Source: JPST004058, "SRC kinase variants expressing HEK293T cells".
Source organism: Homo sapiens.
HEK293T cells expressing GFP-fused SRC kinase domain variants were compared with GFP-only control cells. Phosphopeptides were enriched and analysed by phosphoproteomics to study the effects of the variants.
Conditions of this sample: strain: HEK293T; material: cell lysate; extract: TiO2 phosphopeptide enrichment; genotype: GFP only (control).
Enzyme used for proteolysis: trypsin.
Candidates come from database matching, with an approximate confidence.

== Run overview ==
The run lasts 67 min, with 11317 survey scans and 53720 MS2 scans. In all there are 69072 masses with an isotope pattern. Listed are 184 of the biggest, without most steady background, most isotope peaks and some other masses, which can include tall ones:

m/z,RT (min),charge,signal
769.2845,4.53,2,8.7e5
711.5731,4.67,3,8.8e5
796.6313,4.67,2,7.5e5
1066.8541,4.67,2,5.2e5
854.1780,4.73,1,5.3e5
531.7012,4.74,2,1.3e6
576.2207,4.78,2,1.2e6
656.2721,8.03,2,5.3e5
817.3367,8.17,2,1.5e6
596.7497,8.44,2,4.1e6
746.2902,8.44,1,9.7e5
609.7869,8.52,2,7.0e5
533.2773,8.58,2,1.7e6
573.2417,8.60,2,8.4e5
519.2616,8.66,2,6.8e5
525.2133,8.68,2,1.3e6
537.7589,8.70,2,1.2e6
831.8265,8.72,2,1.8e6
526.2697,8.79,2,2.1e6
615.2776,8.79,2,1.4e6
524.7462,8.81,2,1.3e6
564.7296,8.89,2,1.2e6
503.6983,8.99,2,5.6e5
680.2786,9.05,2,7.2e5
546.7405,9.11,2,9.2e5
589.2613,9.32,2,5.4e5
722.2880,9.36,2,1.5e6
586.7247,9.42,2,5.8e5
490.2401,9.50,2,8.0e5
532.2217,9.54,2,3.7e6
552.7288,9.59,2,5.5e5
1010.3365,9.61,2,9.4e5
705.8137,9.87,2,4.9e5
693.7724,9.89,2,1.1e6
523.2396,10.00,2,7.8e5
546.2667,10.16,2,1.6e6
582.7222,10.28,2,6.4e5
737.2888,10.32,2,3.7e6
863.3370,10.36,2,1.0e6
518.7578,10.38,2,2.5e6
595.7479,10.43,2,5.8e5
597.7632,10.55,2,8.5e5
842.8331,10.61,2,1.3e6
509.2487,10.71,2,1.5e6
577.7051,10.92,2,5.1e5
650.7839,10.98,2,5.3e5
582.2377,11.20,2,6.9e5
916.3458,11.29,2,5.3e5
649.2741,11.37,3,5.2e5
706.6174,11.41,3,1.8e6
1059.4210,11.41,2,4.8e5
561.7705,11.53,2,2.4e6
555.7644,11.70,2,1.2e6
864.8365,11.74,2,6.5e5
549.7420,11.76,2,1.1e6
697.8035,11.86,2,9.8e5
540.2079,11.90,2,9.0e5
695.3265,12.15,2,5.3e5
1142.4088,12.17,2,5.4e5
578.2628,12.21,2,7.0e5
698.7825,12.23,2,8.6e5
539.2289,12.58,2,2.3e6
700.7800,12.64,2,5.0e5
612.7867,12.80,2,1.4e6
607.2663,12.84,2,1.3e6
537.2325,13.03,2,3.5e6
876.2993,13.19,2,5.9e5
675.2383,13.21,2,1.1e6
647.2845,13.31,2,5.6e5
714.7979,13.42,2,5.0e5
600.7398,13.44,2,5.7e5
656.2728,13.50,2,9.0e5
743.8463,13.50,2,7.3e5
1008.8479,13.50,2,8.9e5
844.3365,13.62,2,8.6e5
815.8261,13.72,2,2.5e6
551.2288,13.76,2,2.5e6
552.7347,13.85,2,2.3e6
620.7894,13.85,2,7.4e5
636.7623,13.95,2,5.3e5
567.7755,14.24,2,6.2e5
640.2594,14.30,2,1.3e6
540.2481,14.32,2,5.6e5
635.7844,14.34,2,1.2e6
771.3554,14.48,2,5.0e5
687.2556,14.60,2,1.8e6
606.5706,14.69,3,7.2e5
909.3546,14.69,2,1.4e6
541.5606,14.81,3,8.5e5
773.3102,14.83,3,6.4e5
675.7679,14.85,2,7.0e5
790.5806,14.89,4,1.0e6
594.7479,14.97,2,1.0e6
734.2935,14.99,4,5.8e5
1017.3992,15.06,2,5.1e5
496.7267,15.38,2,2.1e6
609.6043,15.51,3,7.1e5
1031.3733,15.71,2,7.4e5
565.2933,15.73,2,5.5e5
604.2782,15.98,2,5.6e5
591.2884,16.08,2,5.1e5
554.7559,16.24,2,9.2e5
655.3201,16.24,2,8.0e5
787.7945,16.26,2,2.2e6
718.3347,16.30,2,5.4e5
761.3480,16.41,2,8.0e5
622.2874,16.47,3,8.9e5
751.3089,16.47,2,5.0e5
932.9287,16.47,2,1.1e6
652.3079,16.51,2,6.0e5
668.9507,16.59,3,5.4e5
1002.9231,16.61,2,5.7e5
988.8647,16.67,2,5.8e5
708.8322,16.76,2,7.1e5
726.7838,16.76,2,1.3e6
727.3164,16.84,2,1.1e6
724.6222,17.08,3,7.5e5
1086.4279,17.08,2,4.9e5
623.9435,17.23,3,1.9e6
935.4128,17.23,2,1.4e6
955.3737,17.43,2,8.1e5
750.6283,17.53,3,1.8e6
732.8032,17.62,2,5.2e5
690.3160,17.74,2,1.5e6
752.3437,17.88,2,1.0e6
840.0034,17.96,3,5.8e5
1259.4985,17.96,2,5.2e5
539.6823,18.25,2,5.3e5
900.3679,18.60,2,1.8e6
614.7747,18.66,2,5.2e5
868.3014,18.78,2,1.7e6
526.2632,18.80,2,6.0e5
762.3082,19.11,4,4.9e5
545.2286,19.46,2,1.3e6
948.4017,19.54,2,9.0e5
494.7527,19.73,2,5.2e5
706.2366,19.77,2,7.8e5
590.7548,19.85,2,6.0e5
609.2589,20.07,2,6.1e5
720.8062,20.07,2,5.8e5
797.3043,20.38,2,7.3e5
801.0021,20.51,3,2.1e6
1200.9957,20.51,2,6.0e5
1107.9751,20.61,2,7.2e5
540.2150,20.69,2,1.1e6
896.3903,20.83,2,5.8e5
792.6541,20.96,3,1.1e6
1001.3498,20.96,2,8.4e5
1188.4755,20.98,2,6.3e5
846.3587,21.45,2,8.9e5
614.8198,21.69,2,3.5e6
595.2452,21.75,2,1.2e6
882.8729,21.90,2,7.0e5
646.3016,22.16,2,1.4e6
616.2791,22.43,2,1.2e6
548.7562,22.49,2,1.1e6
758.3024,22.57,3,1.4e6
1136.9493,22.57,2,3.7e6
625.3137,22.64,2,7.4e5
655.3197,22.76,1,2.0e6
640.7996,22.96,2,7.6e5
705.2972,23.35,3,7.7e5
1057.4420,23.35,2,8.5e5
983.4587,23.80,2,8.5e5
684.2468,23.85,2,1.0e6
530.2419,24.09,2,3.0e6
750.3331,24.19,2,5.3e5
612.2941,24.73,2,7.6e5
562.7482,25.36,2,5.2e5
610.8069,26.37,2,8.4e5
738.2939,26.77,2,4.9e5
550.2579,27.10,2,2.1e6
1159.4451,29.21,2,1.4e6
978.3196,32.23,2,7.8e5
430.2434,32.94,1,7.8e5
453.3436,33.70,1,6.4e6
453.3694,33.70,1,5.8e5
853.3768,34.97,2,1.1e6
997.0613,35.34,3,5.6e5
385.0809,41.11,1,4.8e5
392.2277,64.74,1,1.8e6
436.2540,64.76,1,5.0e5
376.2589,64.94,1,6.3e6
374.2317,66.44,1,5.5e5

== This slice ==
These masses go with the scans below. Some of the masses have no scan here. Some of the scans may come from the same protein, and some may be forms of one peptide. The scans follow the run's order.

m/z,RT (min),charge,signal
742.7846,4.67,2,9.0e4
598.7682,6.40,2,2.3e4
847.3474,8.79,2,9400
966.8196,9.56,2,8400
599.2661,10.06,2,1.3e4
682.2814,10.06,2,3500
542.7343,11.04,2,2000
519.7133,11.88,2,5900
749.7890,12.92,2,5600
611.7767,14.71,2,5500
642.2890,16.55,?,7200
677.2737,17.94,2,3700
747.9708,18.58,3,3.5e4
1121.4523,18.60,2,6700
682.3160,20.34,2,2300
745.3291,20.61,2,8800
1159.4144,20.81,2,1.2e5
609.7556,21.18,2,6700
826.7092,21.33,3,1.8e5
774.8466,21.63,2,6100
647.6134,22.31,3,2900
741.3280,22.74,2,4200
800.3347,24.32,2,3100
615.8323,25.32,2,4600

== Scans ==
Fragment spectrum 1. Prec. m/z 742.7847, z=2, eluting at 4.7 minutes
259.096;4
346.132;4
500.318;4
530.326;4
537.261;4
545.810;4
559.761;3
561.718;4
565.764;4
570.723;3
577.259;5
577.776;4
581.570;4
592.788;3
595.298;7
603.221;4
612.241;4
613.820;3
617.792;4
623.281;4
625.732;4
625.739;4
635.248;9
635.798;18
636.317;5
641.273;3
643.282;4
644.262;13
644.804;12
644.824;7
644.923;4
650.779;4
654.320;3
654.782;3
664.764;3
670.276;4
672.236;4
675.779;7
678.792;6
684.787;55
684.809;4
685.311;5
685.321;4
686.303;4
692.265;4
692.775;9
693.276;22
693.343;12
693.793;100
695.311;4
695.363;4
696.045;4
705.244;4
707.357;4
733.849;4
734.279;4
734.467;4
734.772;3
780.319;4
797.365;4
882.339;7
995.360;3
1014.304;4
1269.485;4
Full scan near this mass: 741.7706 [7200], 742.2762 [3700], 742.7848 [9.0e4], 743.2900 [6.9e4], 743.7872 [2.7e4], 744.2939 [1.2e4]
Best match: SEEEQS[Phospho]SSS[Phospho]VKK
Match confidence: 25%
Other contenders: SEEEQS[Phospho]SS[Phospho]SVKK - 25%; SEEEQSS[Phospho]SS[Phospho]VKK - 15%; SEEEQSS[Phospho]S[Phospho]SVKK - 10%
The doubt is over which residue is modified.
Protein: Heterogeneous nuclear ribonucleoproteins C1/C2 (HNRNPC, P07910), if the peptide is right
Ions assigned for the first candidate: 882.339 -> y7; 603.221 -> b5; 530.326 -> y5-H3PO4; 561.718 -> y9-NH3++; 625.739 -> y10-H2O++; 672.236 -> b6-H3PO4; 693.793 -> precursor-H3PO4++; 734.279 -> precursor-NH3++

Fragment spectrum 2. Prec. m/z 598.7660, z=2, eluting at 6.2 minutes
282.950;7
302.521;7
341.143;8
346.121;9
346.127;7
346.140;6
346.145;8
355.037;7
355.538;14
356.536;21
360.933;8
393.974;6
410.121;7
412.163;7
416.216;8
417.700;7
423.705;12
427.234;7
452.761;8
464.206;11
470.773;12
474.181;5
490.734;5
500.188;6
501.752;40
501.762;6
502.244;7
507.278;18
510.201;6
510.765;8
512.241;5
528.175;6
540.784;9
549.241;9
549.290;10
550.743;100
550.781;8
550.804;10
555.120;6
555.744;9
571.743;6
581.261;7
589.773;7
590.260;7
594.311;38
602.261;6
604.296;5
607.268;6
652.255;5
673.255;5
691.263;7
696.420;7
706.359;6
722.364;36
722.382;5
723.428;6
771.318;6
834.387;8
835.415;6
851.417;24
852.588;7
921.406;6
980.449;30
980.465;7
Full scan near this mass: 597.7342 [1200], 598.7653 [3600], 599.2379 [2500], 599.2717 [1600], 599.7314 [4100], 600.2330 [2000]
Best match: SEEEQSSSSVK
Match confidence: 99%
Other contenders: none found
Protein: Heterogeneous nuclear ribonucleoproteins C1/C2 (HNRNPC, P07910)
Ions assigned: 507.278 -> y5; 594.311 -> y6; 722.364 -> y7; 851.417 -> y8; 980.449 -> y9; 490.734 -> y9++; 346.127 -> b3; 834.387 -> y8-NH3; 417.700 -> y8-NH3++; 589.773 -> precursor-H2O++; 590.260 -> precursor-NH3++; 474.181 -> EEQS internal

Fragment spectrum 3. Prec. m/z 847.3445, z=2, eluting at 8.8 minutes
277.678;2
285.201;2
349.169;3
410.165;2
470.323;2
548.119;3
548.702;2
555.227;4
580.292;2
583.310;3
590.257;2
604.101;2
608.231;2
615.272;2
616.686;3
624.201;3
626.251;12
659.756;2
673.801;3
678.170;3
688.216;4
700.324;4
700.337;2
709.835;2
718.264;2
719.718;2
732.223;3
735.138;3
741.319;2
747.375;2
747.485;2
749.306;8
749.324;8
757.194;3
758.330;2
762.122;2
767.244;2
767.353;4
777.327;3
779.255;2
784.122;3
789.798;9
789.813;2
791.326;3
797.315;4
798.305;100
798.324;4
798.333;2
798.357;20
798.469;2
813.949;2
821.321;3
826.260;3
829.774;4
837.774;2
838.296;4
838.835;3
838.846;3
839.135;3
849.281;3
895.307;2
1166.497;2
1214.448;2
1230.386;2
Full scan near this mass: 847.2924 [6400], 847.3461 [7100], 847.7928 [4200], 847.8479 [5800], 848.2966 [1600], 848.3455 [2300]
Best match: SHESNAPGS[Phospho]AGGQASEK
Match confidence: 40%
Other contenders: SHESNAPGSAGGQAS[Phospho]EK - 10%
The doubt is over which residue is modified.
Protein: Mitotic deacetylase-associated SANT domain protein (MIDEAS, Q6PJG2), if the peptide is right
Ions assigned for the first candidate: 747.375 -> y8; 626.251 -> b6; 608.231 -> b6-H2O; 798.357 -> precursor-H3PO4++; 838.835 -> precursor-NH3++

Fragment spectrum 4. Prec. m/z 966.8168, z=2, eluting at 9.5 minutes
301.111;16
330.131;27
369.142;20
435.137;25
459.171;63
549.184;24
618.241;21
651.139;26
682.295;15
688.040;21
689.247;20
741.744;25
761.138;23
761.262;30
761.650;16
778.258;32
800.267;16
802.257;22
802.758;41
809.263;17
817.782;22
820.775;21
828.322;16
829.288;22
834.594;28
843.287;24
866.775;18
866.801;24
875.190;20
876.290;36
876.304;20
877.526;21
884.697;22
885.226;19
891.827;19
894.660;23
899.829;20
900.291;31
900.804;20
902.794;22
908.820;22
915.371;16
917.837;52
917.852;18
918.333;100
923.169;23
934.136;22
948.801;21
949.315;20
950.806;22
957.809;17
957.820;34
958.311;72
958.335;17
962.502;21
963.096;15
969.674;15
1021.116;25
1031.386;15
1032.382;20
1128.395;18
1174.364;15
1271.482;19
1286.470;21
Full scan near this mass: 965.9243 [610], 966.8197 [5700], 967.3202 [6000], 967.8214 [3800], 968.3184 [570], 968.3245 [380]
Best match: EAEEGEDDRDS[Phospho]ANGEDD
Match confidence: 98%
Other contenders: none found
Protein: Heterogeneous nuclear ribonucleoproteins C1/C2 (HNRNPC, P07910)
Ions assigned: 435.137 -> y4; 549.184 -> y5; 802.257 -> y14++; 866.775 -> y15++; 330.131 -> b3; 459.171 -> b4; 1031.386 -> b9; 778.258 -> b14++; 900.291 -> b16++; 689.247 -> y7-H3PO4; 885.226 -> y8-NH3; 817.782 -> y15-H3PO4++; 1128.395 -> b10-H2O; 1286.470 -> b12-H3PO4; 917.837 -> precursor-H3PO4++; 957.809 -> precursor-H2O++; 958.311 -> precursor-NH3++; 802.758 -> y14++ iso1; 918.333 -> precursor-H3PO4++ iso1

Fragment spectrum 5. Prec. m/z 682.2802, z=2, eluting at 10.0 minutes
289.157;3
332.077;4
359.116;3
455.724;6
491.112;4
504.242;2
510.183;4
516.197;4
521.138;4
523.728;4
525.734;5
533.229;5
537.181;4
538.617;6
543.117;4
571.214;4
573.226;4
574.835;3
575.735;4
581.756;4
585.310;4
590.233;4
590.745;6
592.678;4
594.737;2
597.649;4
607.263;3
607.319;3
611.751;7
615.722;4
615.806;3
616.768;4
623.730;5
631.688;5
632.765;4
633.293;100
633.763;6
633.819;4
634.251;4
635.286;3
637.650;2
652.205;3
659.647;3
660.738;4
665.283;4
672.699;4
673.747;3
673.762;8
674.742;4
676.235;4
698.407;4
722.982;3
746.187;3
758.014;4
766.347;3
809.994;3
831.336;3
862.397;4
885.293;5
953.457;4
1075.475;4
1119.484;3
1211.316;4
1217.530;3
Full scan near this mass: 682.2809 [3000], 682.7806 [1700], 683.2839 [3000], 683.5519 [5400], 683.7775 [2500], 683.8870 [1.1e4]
Best match: SDSSRPYS[Phospho]QEK
Match confidence: 65%
Other contenders: SDSSRPY[Phospho]SQEK - 25%
The doubt is over which residue is modified.
Protein: Protein TASOR (TASOR, Q9UK61)
Ions assigned for the first candidate: 571.214 -> y4; 831.336 -> y6; 533.229 -> b5; 359.116 -> b4-H2O; 516.197 -> b5-NH3; 1119.484 -> b10-H3PO4; 633.293 -> precursor-H3PO4++; 673.762 -> precursor-NH3++

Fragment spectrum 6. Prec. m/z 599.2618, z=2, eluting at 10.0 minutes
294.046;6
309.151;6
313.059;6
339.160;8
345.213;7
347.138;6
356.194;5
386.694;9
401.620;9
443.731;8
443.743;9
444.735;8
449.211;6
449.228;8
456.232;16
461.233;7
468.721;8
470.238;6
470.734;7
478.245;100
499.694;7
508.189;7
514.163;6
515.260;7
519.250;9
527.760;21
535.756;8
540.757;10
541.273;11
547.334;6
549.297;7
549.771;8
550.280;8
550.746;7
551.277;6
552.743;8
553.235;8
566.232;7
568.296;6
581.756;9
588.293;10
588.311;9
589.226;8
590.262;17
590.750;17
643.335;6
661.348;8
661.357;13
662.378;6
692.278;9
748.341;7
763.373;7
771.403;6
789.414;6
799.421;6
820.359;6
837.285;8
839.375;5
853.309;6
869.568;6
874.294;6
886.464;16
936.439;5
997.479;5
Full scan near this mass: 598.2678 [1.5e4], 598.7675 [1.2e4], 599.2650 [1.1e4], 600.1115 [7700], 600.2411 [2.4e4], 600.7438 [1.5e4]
Best match: GSS[Phospho]PQNTTTPK
Match confidence: 95%
Other contenders: none found
Protein: Inverted formin-2 (INF2, Q27J81)
Ions assigned: 345.213 -> y3; 661.348 -> y6; 789.414 -> y7; 886.464 -> y8; 443.731 -> y8++; 853.309 -> b8; 643.335 -> y6-H2O; 771.403 -> y7-H2O; 386.694 -> y7-NH3++; 478.245 -> y9-H3PO4++; 294.046 -> b3-H2O; 553.235 -> b6-H3PO4; 550.280 -> precursor-H3PO4++; 590.262 -> precursor-H2O++; 590.750 -> precursor-NH3++

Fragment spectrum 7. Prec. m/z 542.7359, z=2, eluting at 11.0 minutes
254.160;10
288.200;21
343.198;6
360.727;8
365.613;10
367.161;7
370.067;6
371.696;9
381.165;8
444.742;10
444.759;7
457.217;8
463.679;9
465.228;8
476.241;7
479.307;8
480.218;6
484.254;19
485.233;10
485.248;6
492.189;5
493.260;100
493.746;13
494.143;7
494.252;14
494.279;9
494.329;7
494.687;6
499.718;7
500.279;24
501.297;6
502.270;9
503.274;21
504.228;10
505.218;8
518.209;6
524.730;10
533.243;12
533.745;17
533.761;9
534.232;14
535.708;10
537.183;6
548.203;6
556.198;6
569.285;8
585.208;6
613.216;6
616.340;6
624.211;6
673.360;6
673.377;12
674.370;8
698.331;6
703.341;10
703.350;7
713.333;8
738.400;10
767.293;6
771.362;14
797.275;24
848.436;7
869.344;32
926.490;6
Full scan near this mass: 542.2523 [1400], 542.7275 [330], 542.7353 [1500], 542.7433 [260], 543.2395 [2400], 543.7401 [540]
Best match: SKSS[Phospho]DPDLR
Match confidence: 55%
Other contenders: SKS[Phospho]SDPDLR - 30%
The doubt is over which residue is modified.
Protein: Zinc finger C3H1 domain-containing protein (ZFC3H1, O60293)
Ions assigned for the first candidate: 288.200 -> y2; 500.279 -> y4; 869.344 -> y7; 797.275 -> b7; 771.362 -> y7-H3PO4; 493.746 -> precursor-H3PO4++; 534.232 -> precursor-NH3++; 494.252 -> precursor-H3PO4++ iso1

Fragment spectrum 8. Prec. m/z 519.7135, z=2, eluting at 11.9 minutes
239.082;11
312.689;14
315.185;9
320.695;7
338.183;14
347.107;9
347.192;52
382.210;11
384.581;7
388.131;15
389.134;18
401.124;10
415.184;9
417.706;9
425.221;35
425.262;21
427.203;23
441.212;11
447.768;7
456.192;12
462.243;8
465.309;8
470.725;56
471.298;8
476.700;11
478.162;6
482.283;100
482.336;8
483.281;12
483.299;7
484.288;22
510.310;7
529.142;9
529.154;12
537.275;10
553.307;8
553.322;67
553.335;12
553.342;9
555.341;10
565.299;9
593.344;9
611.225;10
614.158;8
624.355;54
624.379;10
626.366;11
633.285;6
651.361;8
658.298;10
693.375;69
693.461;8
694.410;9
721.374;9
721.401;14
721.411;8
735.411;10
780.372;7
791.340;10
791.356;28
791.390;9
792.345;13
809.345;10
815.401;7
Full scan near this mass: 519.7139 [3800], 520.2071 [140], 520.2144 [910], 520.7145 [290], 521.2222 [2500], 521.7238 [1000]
Best match: SC[Carbamidomethyl]S[Phospho]AAGLHR
Match confidence: 99%
Other contenders: none found
Protein: 5'-AMP-activated protein kinase catalytic subunit alpha-2 (PRKAA2, P54646)
Ions assigned: 425.262 -> y3; 482.283 -> y4; 553.322 -> y5; 624.355 -> y6; 791.356 -> y7; 614.158 -> b6; 693.375 -> y7-H3PO4; 347.192 -> y7-H3PO4++; 427.203 -> y8-H3PO4++; 388.131 -> b4-H3PO4; 470.725 -> precursor-H3PO4++

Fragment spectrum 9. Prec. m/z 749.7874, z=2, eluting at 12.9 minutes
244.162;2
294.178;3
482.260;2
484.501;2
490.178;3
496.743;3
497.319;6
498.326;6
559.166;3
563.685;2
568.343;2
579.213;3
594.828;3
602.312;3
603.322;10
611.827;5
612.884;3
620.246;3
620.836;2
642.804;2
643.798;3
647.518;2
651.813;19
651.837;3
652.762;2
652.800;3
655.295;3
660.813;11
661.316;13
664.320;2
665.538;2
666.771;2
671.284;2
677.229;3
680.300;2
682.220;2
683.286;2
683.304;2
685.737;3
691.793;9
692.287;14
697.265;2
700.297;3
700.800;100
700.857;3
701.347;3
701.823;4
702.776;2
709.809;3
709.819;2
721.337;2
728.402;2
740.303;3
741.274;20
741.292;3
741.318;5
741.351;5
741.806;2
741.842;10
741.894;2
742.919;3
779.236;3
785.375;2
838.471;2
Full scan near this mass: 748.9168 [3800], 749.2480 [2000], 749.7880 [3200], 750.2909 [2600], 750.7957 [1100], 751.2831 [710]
Best match: no peptide assigned

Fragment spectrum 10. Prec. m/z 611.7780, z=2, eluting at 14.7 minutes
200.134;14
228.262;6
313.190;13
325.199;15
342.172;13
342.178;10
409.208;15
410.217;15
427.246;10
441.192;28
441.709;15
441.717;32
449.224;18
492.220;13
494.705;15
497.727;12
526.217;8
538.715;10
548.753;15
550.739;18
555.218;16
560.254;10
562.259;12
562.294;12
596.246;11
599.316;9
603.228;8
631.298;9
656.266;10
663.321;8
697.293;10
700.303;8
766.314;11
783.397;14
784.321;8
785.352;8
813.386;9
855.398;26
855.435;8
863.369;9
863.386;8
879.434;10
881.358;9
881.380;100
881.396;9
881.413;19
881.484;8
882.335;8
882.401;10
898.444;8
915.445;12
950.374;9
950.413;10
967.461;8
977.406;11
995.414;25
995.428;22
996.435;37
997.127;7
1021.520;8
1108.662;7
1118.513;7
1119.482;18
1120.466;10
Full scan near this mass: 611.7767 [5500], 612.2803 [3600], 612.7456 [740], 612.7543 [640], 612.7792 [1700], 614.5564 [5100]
Best match: NINPSTANS[Phospho]PK
Match confidence: 98%
Other contenders: none found
Protein: Transcriptional coactivator YAP1 (YAP1, P46937)
Ions assigned: 596.246 -> y5; 697.293 -> y6; 784.321 -> y7; 881.380 -> y8; 441.192 -> y8++; 995.414 -> y9; 342.178 -> b3; 313.190 -> y3-H3PO4; 599.316 -> y6-H3PO4; 766.314 -> y7-H2O; 783.397 -> y8-H3PO4; 863.369 -> y8-H2O; 977.406 -> y9-H2O; 449.224 -> y9-H3PO4++; 881.413 -> b9-H3PO4

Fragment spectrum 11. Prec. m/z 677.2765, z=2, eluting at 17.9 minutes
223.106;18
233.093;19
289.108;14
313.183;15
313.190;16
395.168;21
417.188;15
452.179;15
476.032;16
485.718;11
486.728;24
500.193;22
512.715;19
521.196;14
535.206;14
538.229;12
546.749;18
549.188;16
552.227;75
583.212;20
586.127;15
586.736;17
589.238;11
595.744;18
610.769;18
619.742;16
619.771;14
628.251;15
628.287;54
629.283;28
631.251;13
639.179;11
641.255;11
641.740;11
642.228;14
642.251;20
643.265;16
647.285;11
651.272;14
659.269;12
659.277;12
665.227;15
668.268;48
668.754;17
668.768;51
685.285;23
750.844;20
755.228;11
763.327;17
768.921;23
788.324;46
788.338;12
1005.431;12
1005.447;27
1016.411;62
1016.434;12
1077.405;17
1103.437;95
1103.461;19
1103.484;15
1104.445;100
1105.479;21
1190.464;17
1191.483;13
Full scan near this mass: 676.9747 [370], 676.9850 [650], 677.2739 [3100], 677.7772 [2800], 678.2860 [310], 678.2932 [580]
Best match: YSSGGNFETPS[Phospho]K
Match confidence: 50%
Other contenders: YSSGGNFET[Phospho]PSK - 50%
The doubt is over which residue is modified.
Protein: Occludin (OCLN, Q16625)
Ions assigned for the first candidate: 641.255 -> y5; 788.324 -> y6; 1016.411 -> y9; 1103.437 -> y10; 552.227 -> y10++; 1190.464 -> y11; 595.744 -> y11++; 452.179 -> b5; 313.190 -> y3-H3PO4; 500.193 -> y9-NH3++; 546.749 -> y11-H3PO4++; 586.736 -> y11-H2O++; 233.093 -> b2-H2O; 549.188 -> b6-NH3; 223.106 -> a2; 628.287 -> precursor-H3PO4++; 668.268 -> precursor-H2O++; 668.754 -> precursor-NH3++; 668.768 -> precursor-H2O++ iso1; 1104.445 -> y10 iso1

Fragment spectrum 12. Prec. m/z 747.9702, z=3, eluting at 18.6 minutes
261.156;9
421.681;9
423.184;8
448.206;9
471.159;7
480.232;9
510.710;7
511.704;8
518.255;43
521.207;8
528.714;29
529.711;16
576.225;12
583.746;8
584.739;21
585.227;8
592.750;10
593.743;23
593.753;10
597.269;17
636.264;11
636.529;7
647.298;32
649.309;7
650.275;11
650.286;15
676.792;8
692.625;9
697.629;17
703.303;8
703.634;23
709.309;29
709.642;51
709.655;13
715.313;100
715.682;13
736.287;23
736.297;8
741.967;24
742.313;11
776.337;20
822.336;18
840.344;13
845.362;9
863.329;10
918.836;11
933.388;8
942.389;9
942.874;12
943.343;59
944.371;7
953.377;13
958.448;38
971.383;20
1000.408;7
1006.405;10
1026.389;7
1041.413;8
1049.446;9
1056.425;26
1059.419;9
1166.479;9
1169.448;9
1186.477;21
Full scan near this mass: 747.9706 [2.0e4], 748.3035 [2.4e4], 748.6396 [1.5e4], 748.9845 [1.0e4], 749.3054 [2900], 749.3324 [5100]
Best match: ETQTHENMSQLS[Phospho]EEEQNK
Match confidence: 99%
Other contenders: none found
Protein: Kanadaptin (SLC4A1AP, Q9BWU0)
Ions assigned: 261.156 -> y2; 518.255 -> y4; 647.298 -> y5; 776.337 -> y6; 943.343 -> y7; 1056.425 -> y8; 528.714 -> y8++; 592.750 -> y9++; 636.264 -> y10++; 942.389 -> y15++; 1006.405 -> y16++; 597.269 -> b5; 840.344 -> b7; 971.383 -> b8; 529.711 -> b9++; 1186.477 -> b10; 593.743 -> b10++; 650.286 -> b11++; 845.362 -> y7-H3PO4; 423.184 -> y7-H3PO4++; 958.448 -> y8-H3PO4; 1166.479 -> y9-H2O; 583.746 -> y9-H2O++; 933.388 -> y15-H2O++; 822.336 -> b7-H2O; 953.377 -> b8-H2O; 1041.413 -> b9-NH3; 521.207 -> b9-NH3++; 1169.448 -> b10-NH3; 584.739 -> b10-H2O++; 585.227 -> b10-NH3++; 918.836 -> b15-NH3++; 715.313 -> precursor-H3PO4+++; 741.967 -> precursor-H2O+++

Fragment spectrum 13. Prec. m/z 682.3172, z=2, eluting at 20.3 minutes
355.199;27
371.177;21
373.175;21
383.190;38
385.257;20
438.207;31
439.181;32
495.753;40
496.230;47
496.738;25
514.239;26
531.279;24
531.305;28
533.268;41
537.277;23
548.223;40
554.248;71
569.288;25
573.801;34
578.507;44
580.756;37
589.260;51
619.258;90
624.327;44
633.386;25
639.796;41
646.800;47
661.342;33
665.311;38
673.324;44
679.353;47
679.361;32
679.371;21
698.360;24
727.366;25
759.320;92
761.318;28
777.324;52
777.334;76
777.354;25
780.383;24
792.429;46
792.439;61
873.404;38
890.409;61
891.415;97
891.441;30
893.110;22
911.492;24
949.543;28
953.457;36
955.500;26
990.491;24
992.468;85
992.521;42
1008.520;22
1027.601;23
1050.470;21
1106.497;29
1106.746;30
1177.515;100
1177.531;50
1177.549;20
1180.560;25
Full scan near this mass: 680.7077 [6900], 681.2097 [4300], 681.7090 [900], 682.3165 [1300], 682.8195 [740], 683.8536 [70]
Best match: SVADTLGTAHS[Phospho]PK
Match confidence: 99%
Other contenders: none found
Protein: Probable E3 ubiquitin-protein ligase IRF2BPL (IRF2BPL, Q9H1B7)
Ions assigned: 548.223 -> y4; 619.258 -> y5; 777.334 -> y7; 890.409 -> y8; 496.230 -> y9++; 1106.497 -> y10; 1177.531 -> y11; 589.260 -> y11++; 373.175 -> b4; 953.457 -> b10; 679.353 -> y7-H3PO4; 759.320 -> y7-H2O; 792.439 -> y8-H3PO4; 873.404 -> y8-NH3; 1008.520 -> y10-H3PO4; 580.756 -> y11-NH3++; 569.288 -> b6-H2O; 727.366 -> b8-H2O; 673.324 -> precursor-H2O++

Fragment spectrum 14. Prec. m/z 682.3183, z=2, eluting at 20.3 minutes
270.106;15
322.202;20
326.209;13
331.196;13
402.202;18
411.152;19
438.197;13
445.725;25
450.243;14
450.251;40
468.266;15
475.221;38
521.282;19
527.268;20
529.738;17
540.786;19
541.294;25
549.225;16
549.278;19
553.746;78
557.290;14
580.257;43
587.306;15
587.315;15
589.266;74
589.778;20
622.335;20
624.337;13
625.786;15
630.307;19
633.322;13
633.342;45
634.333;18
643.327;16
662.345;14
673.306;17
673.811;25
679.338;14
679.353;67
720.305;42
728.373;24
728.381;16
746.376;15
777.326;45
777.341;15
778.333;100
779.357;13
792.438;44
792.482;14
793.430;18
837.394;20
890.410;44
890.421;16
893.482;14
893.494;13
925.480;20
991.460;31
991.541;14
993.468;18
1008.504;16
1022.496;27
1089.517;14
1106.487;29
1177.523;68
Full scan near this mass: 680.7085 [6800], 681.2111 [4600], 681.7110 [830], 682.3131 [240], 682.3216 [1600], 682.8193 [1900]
Same precursor as scan 13 and at about the same time. Recurring here: scan 13's y7, y8, y10, y11 and y11++.
Best match: SVADTLGTAHS[Phospho]PK
Match confidence: 95%
Other contenders: none found
Protein: Probable E3 ubiquitin-protein ligase IRF2BPL (IRF2BPL, Q9H1B7)
Ions assigned: 720.305 -> y6; 777.326 -> y7; 890.410 -> y8; 991.460 -> y9; 1106.487 -> y10; 553.746 -> y10++; 1177.523 -> y11; 589.266 -> y11++; 587.306 -> b6; 450.243 -> y4-H3PO4; 521.282 -> y5-H3PO4; 622.335 -> y6-H3PO4; 679.353 -> y7-H3PO4; 792.438 -> y8-H3PO4; 893.482 -> y9-H3PO4; 1008.504 -> y10-H3PO4; 580.257 -> y11-H2O++; 1022.496 -> b11-H3PO4; 633.322 -> precursor-H3PO4++; 673.306 -> precursor-H2O++; 673.811 -> precursor-H2O++ iso1

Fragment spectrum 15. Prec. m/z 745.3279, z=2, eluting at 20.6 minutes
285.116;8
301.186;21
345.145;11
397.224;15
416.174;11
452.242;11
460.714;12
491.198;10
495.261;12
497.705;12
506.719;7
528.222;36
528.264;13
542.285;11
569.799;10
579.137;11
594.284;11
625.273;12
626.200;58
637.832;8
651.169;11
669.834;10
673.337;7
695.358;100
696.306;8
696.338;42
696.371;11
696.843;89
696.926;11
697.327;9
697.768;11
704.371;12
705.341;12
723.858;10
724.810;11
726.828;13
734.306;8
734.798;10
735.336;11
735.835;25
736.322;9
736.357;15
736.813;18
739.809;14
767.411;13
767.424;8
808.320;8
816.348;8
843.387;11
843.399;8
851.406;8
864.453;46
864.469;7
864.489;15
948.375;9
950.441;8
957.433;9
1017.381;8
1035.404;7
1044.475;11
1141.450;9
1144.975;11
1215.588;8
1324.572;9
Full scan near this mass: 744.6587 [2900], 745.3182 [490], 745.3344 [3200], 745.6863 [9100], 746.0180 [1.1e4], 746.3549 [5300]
Best match: [Acetyl]-MERS[Phospho]PPQSPGPGK
Match confidence: 99%
Other contenders: none found
Protein: Thioredoxin reductase 3 (TXNRD3, Q86VQ6)
Ions assigned: 301.186 -> y3; 542.285 -> y6; 767.411 -> y8; 864.453 -> y9; 594.284 -> y11++; 626.200 -> b4; 948.375 -> b7; 1035.404 -> b8; 528.222 -> b4-H3PO4; 625.273 -> b5-H3PO4; 1017.381 -> b8-H2O; 696.338 -> precursor-H3PO4++; 736.322 -> precursor-H2O++; 736.813 -> precursor-NH3++

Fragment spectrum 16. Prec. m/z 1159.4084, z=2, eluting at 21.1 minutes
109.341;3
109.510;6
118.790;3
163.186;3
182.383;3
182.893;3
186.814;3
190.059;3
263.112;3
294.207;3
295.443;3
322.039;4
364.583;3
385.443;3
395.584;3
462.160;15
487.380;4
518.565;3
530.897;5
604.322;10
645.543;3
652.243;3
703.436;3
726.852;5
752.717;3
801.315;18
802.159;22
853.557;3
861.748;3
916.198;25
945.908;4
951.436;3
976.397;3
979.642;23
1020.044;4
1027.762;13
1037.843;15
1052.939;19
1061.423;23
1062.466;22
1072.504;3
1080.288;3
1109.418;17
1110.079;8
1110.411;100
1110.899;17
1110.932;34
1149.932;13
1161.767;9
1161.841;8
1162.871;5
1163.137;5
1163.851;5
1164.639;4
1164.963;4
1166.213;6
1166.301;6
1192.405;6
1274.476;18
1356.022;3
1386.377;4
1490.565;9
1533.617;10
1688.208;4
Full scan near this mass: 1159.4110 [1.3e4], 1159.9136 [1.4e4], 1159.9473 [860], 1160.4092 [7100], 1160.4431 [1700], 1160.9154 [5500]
Best match: no confident match

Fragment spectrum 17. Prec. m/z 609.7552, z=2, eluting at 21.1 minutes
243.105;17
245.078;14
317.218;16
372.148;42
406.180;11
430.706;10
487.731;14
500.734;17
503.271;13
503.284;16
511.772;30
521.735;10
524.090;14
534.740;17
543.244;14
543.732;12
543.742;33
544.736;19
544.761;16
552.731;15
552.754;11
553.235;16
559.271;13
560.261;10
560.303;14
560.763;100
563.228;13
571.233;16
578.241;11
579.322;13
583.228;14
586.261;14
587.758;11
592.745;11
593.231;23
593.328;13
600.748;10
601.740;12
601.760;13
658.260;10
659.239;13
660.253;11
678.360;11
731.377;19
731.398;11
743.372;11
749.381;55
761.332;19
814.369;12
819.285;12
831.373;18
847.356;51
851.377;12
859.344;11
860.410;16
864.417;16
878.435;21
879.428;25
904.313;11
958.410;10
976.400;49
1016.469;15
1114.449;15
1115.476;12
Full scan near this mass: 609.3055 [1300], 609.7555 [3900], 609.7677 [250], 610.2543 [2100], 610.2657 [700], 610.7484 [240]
Best match: NQESS[Phospho]FEAVK
Match confidence: 80%
Other contenders: NQES[Phospho]SFEAVK - 15%
The doubt is over which residue is modified.
Protein: E3 ubiquitin-protein ligase RNF168 (RNF168, Q8IYW5)
Ions assigned for the first candidate: 317.218 -> y3; 593.328 -> y5; 847.356 -> y7; 976.400 -> y8; 552.731 -> y9++; 243.105 -> b2; 372.148 -> b3; 749.381 -> y7-H3PO4; 543.732 -> y9-H2O++; 560.763 -> precursor-H3PO4++; 600.748 -> precursor-H2O++; 553.235 -> y9++ iso1

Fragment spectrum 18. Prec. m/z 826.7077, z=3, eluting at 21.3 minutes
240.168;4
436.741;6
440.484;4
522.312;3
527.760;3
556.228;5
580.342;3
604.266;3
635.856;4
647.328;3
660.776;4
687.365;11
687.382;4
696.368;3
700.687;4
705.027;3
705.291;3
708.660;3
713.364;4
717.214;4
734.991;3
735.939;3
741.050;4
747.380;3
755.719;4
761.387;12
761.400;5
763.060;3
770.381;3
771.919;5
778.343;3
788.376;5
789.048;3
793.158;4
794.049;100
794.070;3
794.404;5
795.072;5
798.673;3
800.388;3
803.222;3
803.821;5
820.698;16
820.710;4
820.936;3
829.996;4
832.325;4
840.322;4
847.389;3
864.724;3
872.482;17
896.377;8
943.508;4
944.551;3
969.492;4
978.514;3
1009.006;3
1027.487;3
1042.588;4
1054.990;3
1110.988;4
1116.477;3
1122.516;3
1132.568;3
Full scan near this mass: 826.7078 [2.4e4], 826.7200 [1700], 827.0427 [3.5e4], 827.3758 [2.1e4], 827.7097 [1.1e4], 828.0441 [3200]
Best match: KES[Phospho]KEEETS[Phospho]IDVAGKPNEVTK
Match confidence: 65%
Other contenders: KES[Phospho]KEEET[Phospho]SIDVAGKPNEVTK - 15%; KESKEEET[Phospho]S[Phospho]IDVAGKPNEVTK - 5%
The doubt is over which residue is modified.
Protein: Monocarboxylate transporter 1 (SLC16A1, P53985)
Ions assigned for the first candidate: 687.365 -> y6; 872.482 -> y8; 436.741 -> y8++; 943.508 -> y9; 1042.588 -> y10; 635.856 -> y12++; 1027.487 -> y18++; 1110.988 -> y19++; 803.821 -> b13++; 832.325 -> b14++; 896.377 -> b15++; 847.389 -> b15-H3PO4++; 794.049 -> precursor-H3PO4+++; 820.698 -> precursor-H2O+++

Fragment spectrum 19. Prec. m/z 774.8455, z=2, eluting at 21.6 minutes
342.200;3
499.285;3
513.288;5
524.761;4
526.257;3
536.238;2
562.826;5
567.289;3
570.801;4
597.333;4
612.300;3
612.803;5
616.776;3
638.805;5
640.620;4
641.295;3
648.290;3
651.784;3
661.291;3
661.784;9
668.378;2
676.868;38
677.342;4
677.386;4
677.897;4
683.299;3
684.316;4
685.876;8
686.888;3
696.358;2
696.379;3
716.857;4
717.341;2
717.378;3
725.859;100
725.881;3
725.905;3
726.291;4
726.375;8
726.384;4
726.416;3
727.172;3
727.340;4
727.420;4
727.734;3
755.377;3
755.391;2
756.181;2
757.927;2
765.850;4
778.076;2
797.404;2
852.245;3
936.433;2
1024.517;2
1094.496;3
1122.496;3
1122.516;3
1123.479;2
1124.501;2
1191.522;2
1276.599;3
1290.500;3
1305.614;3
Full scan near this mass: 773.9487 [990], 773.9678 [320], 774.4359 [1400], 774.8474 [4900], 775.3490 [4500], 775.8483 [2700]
Best match: LDGGRQS[Phospho]TGAVS[Phospho]LK
Match confidence: 75%
Other contenders: LDGGRQST[Phospho]GAVS[Phospho]LK - 10%
The doubt is over which residue is modified.
Protein: CDK5 and ABL1 enzyme substrate 1 (CABLES1, Q8TDN4)
Ions assigned for the first candidate: 526.257 -> y4; 755.377 -> y7; 1122.496 -> b11; 651.784 -> y12-H2O++; 797.404 -> b8-H3PO4; 1024.517 -> b11-H3PO4; 1191.522 -> b12-H3PO4; 1094.496 -> a11; 725.859 -> precursor-H3PO4++; 765.850 -> precursor-H2O++

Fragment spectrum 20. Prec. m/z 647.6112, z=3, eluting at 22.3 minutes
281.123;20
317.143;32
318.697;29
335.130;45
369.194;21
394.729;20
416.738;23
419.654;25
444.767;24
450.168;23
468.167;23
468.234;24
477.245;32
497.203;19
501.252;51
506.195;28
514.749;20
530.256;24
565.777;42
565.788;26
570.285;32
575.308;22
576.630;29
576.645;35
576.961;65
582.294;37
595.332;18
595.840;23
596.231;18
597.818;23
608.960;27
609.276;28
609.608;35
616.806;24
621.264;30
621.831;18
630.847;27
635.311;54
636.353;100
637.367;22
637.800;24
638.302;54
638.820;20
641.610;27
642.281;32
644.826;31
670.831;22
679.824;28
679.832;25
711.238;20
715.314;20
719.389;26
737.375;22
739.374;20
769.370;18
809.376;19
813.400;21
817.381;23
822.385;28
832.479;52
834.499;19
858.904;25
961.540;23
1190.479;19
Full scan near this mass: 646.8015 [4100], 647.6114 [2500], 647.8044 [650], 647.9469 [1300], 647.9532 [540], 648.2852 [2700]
Best match: QAS[Phospho]TDAGTAGALT[Phospho]PQHVR
Match confidence: 50%
Other contenders: QAST[Phospho]DAGTAGALT[Phospho]PQHVR - 20%; QASTDAGT[Phospho]AGALT[Phospho]PQHVR - 15%
The doubt is over which residue is modified.
Protein: Transcriptional coactivator YAP1 (YAP1, P46937)
Ions assigned for the first candidate: 636.353 -> y5; 817.381 -> y6; 501.252 -> y8++; 679.832 -> y13++; 711.238 -> b7; 719.389 -> y6-H3PO4; 832.479 -> y7-H3PO4; 416.738 -> y7-H3PO4++; 595.332 -> y12-H3PO4++; 635.311 -> y12-H2O++; 630.847 -> y13-H3PO4++; 670.831 -> y13-H2O++; 822.385 -> y16-H3PO4++; 641.610 -> precursor-H2O+++

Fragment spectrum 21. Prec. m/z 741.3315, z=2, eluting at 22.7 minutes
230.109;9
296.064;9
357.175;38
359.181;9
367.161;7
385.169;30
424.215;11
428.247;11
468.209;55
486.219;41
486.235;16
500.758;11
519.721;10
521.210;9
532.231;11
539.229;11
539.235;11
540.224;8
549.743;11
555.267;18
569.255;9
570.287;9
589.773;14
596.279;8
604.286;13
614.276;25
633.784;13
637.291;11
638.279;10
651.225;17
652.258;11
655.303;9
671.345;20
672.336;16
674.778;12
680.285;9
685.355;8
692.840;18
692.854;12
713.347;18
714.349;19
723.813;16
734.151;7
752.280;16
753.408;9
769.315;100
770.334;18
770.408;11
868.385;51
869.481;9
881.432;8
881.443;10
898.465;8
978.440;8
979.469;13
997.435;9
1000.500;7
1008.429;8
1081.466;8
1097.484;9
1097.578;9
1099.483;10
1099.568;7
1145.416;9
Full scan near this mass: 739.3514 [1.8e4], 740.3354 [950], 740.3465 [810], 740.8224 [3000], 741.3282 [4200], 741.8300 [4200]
Best match: [Gln->pyro-Glu]-QSSVTQVTEQS[Phospho]PK
Match confidence: 99%
Other contenders: none found
Protein: Zinc finger protein 638 (ZNF638, Q14966)
Ions assigned: 539.229 -> y4; 769.315 -> y6; 868.385 -> y7; 1097.484 -> y9; 385.169 -> b4; 486.219 -> b5; 614.276 -> b6; 713.347 -> b7; 521.210 -> y4-H2O; 570.287 -> y5-H3PO4; 671.345 -> y6-H3PO4; 752.280 -> y6-NH3; 770.408 -> y7-H3PO4; 898.465 -> y8-H3PO4; 978.440 -> y8-H2O; 589.773 -> y10-H2O++; 633.784 -> y11-NH3++; 367.161 -> b4-H2O; 468.209 -> b5-H2O; 596.279 -> b6-H2O; 357.175 -> a4; 685.355 -> a7; 296.064 -> QS[Phospho] internal; 428.247 -> VTQV internal

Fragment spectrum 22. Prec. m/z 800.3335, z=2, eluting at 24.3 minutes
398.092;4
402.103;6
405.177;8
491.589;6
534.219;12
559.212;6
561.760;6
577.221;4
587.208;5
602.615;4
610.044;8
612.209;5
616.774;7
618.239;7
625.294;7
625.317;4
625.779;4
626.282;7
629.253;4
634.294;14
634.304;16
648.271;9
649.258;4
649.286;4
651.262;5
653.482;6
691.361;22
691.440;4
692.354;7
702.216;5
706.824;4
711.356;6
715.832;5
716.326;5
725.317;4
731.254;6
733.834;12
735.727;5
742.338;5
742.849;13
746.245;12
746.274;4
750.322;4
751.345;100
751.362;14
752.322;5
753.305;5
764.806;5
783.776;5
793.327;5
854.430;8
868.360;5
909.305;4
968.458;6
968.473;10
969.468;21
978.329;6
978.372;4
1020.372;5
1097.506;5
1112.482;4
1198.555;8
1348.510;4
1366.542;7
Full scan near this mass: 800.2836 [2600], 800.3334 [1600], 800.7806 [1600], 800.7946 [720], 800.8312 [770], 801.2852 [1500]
Best match: AYS[Phospho]TENYSLESQK
Match confidence: 95%
Other contenders: none found
Protein: FYVE, RhoGEF and PH domain-containing protein 6 (FGD6, Q6ZV73)
Ions assigned: 691.361 -> y6; 854.430 -> y7; 968.473 -> y8; 1097.506 -> y9; 1198.555 -> y10; 764.806 -> y12++; 402.103 -> b3; 746.245 -> b6; 909.305 -> b7; 1348.510 -> y11-NH3; 634.294 -> y11-H3PO4++; 715.832 -> y12-H3PO4++; 405.177 -> b4-H3PO4; 534.219 -> b5-H3PO4; 648.271 -> b6-H3PO4; 978.329 -> b8-H2O; 751.345 -> precursor-H3PO4++; 398.092 -> S[Phospho]TE internal

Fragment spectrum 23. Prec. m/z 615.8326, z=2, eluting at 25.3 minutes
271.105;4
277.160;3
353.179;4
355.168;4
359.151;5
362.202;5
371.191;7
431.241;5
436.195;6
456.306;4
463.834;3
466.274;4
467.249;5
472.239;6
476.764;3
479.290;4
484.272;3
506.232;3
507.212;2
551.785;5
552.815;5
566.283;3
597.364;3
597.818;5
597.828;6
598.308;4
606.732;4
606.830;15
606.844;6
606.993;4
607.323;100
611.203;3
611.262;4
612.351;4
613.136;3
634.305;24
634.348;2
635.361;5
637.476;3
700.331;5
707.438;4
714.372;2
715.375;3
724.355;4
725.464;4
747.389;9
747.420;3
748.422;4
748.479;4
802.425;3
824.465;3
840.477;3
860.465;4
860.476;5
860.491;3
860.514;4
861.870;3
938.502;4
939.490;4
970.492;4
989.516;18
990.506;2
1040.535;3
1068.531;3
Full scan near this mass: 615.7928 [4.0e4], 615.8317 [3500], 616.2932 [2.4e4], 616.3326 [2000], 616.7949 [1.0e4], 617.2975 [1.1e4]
Best match: QLELIKDDEK
Match confidence: 99%
Other contenders: none found
Protein: Heterogeneous nuclear ribonucleoproteins C1/C2 (HNRNPC, P07910) (or a close relative)
Ions assigned: 634.305 -> y5; 747.389 -> y6; 860.476 -> y7; 989.516 -> y8; 371.191 -> b3; 484.272 -> b4; 597.364 -> b5; 725.464 -> b6; 840.477 -> b7; 353.179 -> b3-H2O; 466.274 -> b4-H2O; 467.249 -> b4-NH3; 707.438 -> b6-H2O; 606.830 -> precursor-H2O++; 607.323 -> precursor-NH3++; 472.239 -> IKDD internal

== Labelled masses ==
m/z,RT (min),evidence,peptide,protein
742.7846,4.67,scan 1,SEEEQS[Phospho]SSS[Phospho]VKK (only a guess),"HNRNPC, if the peptide is right"
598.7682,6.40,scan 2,SEEEQSSSSVK,HNRNPC
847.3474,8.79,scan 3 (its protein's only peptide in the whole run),SHESNAPGS[Phospho]AGGQASEK (only a guess),"MIDEAS, if the peptide is right (rests on one peptide)"
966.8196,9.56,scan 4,EAEEGEDDRDS[Phospho]ANGEDD,HNRNPC
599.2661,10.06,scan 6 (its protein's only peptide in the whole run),GSS[Phospho]PQNTTTPK,INF2 (rests on one peptide)
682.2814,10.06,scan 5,SDSSRPYS[Phospho]QEK (site uncertain),TASOR
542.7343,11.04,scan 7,SKSS[Phospho]DPDLR (site uncertain),ZFC3H1
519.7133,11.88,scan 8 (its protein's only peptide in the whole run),SC[Carbamidomethyl]S[Phospho]AAGLHR,PRKAA2 (rests on one peptide)
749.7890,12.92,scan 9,not assigned,-
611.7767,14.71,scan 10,NINPSTANS[Phospho]PK,YAP1
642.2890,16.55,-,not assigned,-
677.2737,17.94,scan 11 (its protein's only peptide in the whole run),YSSGGNFETPS[Phospho]K (site uncertain),OCLN (rests on one peptide)
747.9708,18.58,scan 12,ETQTHENMSQLS[Phospho]EEEQNK,SLC4A1AP
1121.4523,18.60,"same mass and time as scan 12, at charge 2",ETQTHENMSQLS[Phospho]EEEQNK,SLC4A1AP
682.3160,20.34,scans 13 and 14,SVADTLGTAHS[Phospho]PK,IRF2BPL
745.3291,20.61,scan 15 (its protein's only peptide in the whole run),[Acetyl]-MERS[Phospho]PPQSPGPGK,TXNRD3 (rests on one peptide)
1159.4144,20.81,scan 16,not assigned,-
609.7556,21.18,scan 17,NQESS[Phospho]FEAVK (site uncertain),RNF168
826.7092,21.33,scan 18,KES[Phospho]KEEETS[Phospho]IDVAGKPNEVTK (site uncertain),SLC16A1
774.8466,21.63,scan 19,LDGGRQS[Phospho]TGAVS[Phospho]LK (site uncertain),CABLES1
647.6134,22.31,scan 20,QAS[Phospho]TDAGTAGALT[Phospho]PQHVR (site uncertain),YAP1
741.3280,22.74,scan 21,[Gln->pyro-Glu]-QSSVTQVTEQS[Phospho]PK,ZNF638
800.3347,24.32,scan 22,AYS[Phospho]TENYSLESQK,FGD6
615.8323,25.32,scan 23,QLELIKDDEK,HNRNPC (or a close relative)

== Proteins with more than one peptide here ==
- Scans 2, 4 and 23: 3 peptides of Heterogeneous nuclear ribonucleoproteins C1/C2 (HNRNPC, P07910). These scans cover residues 233-243 and 279-305 of its 306 residues. 1 of the peptides could also come from a close relative. Scan 1 may belong here too.
- Scans 10 and 20: 2 peptides of Transcriptional coactivator YAP1 (YAP1, P46937). These scans cover residues 107-124 and 332-342 of its 504 residues.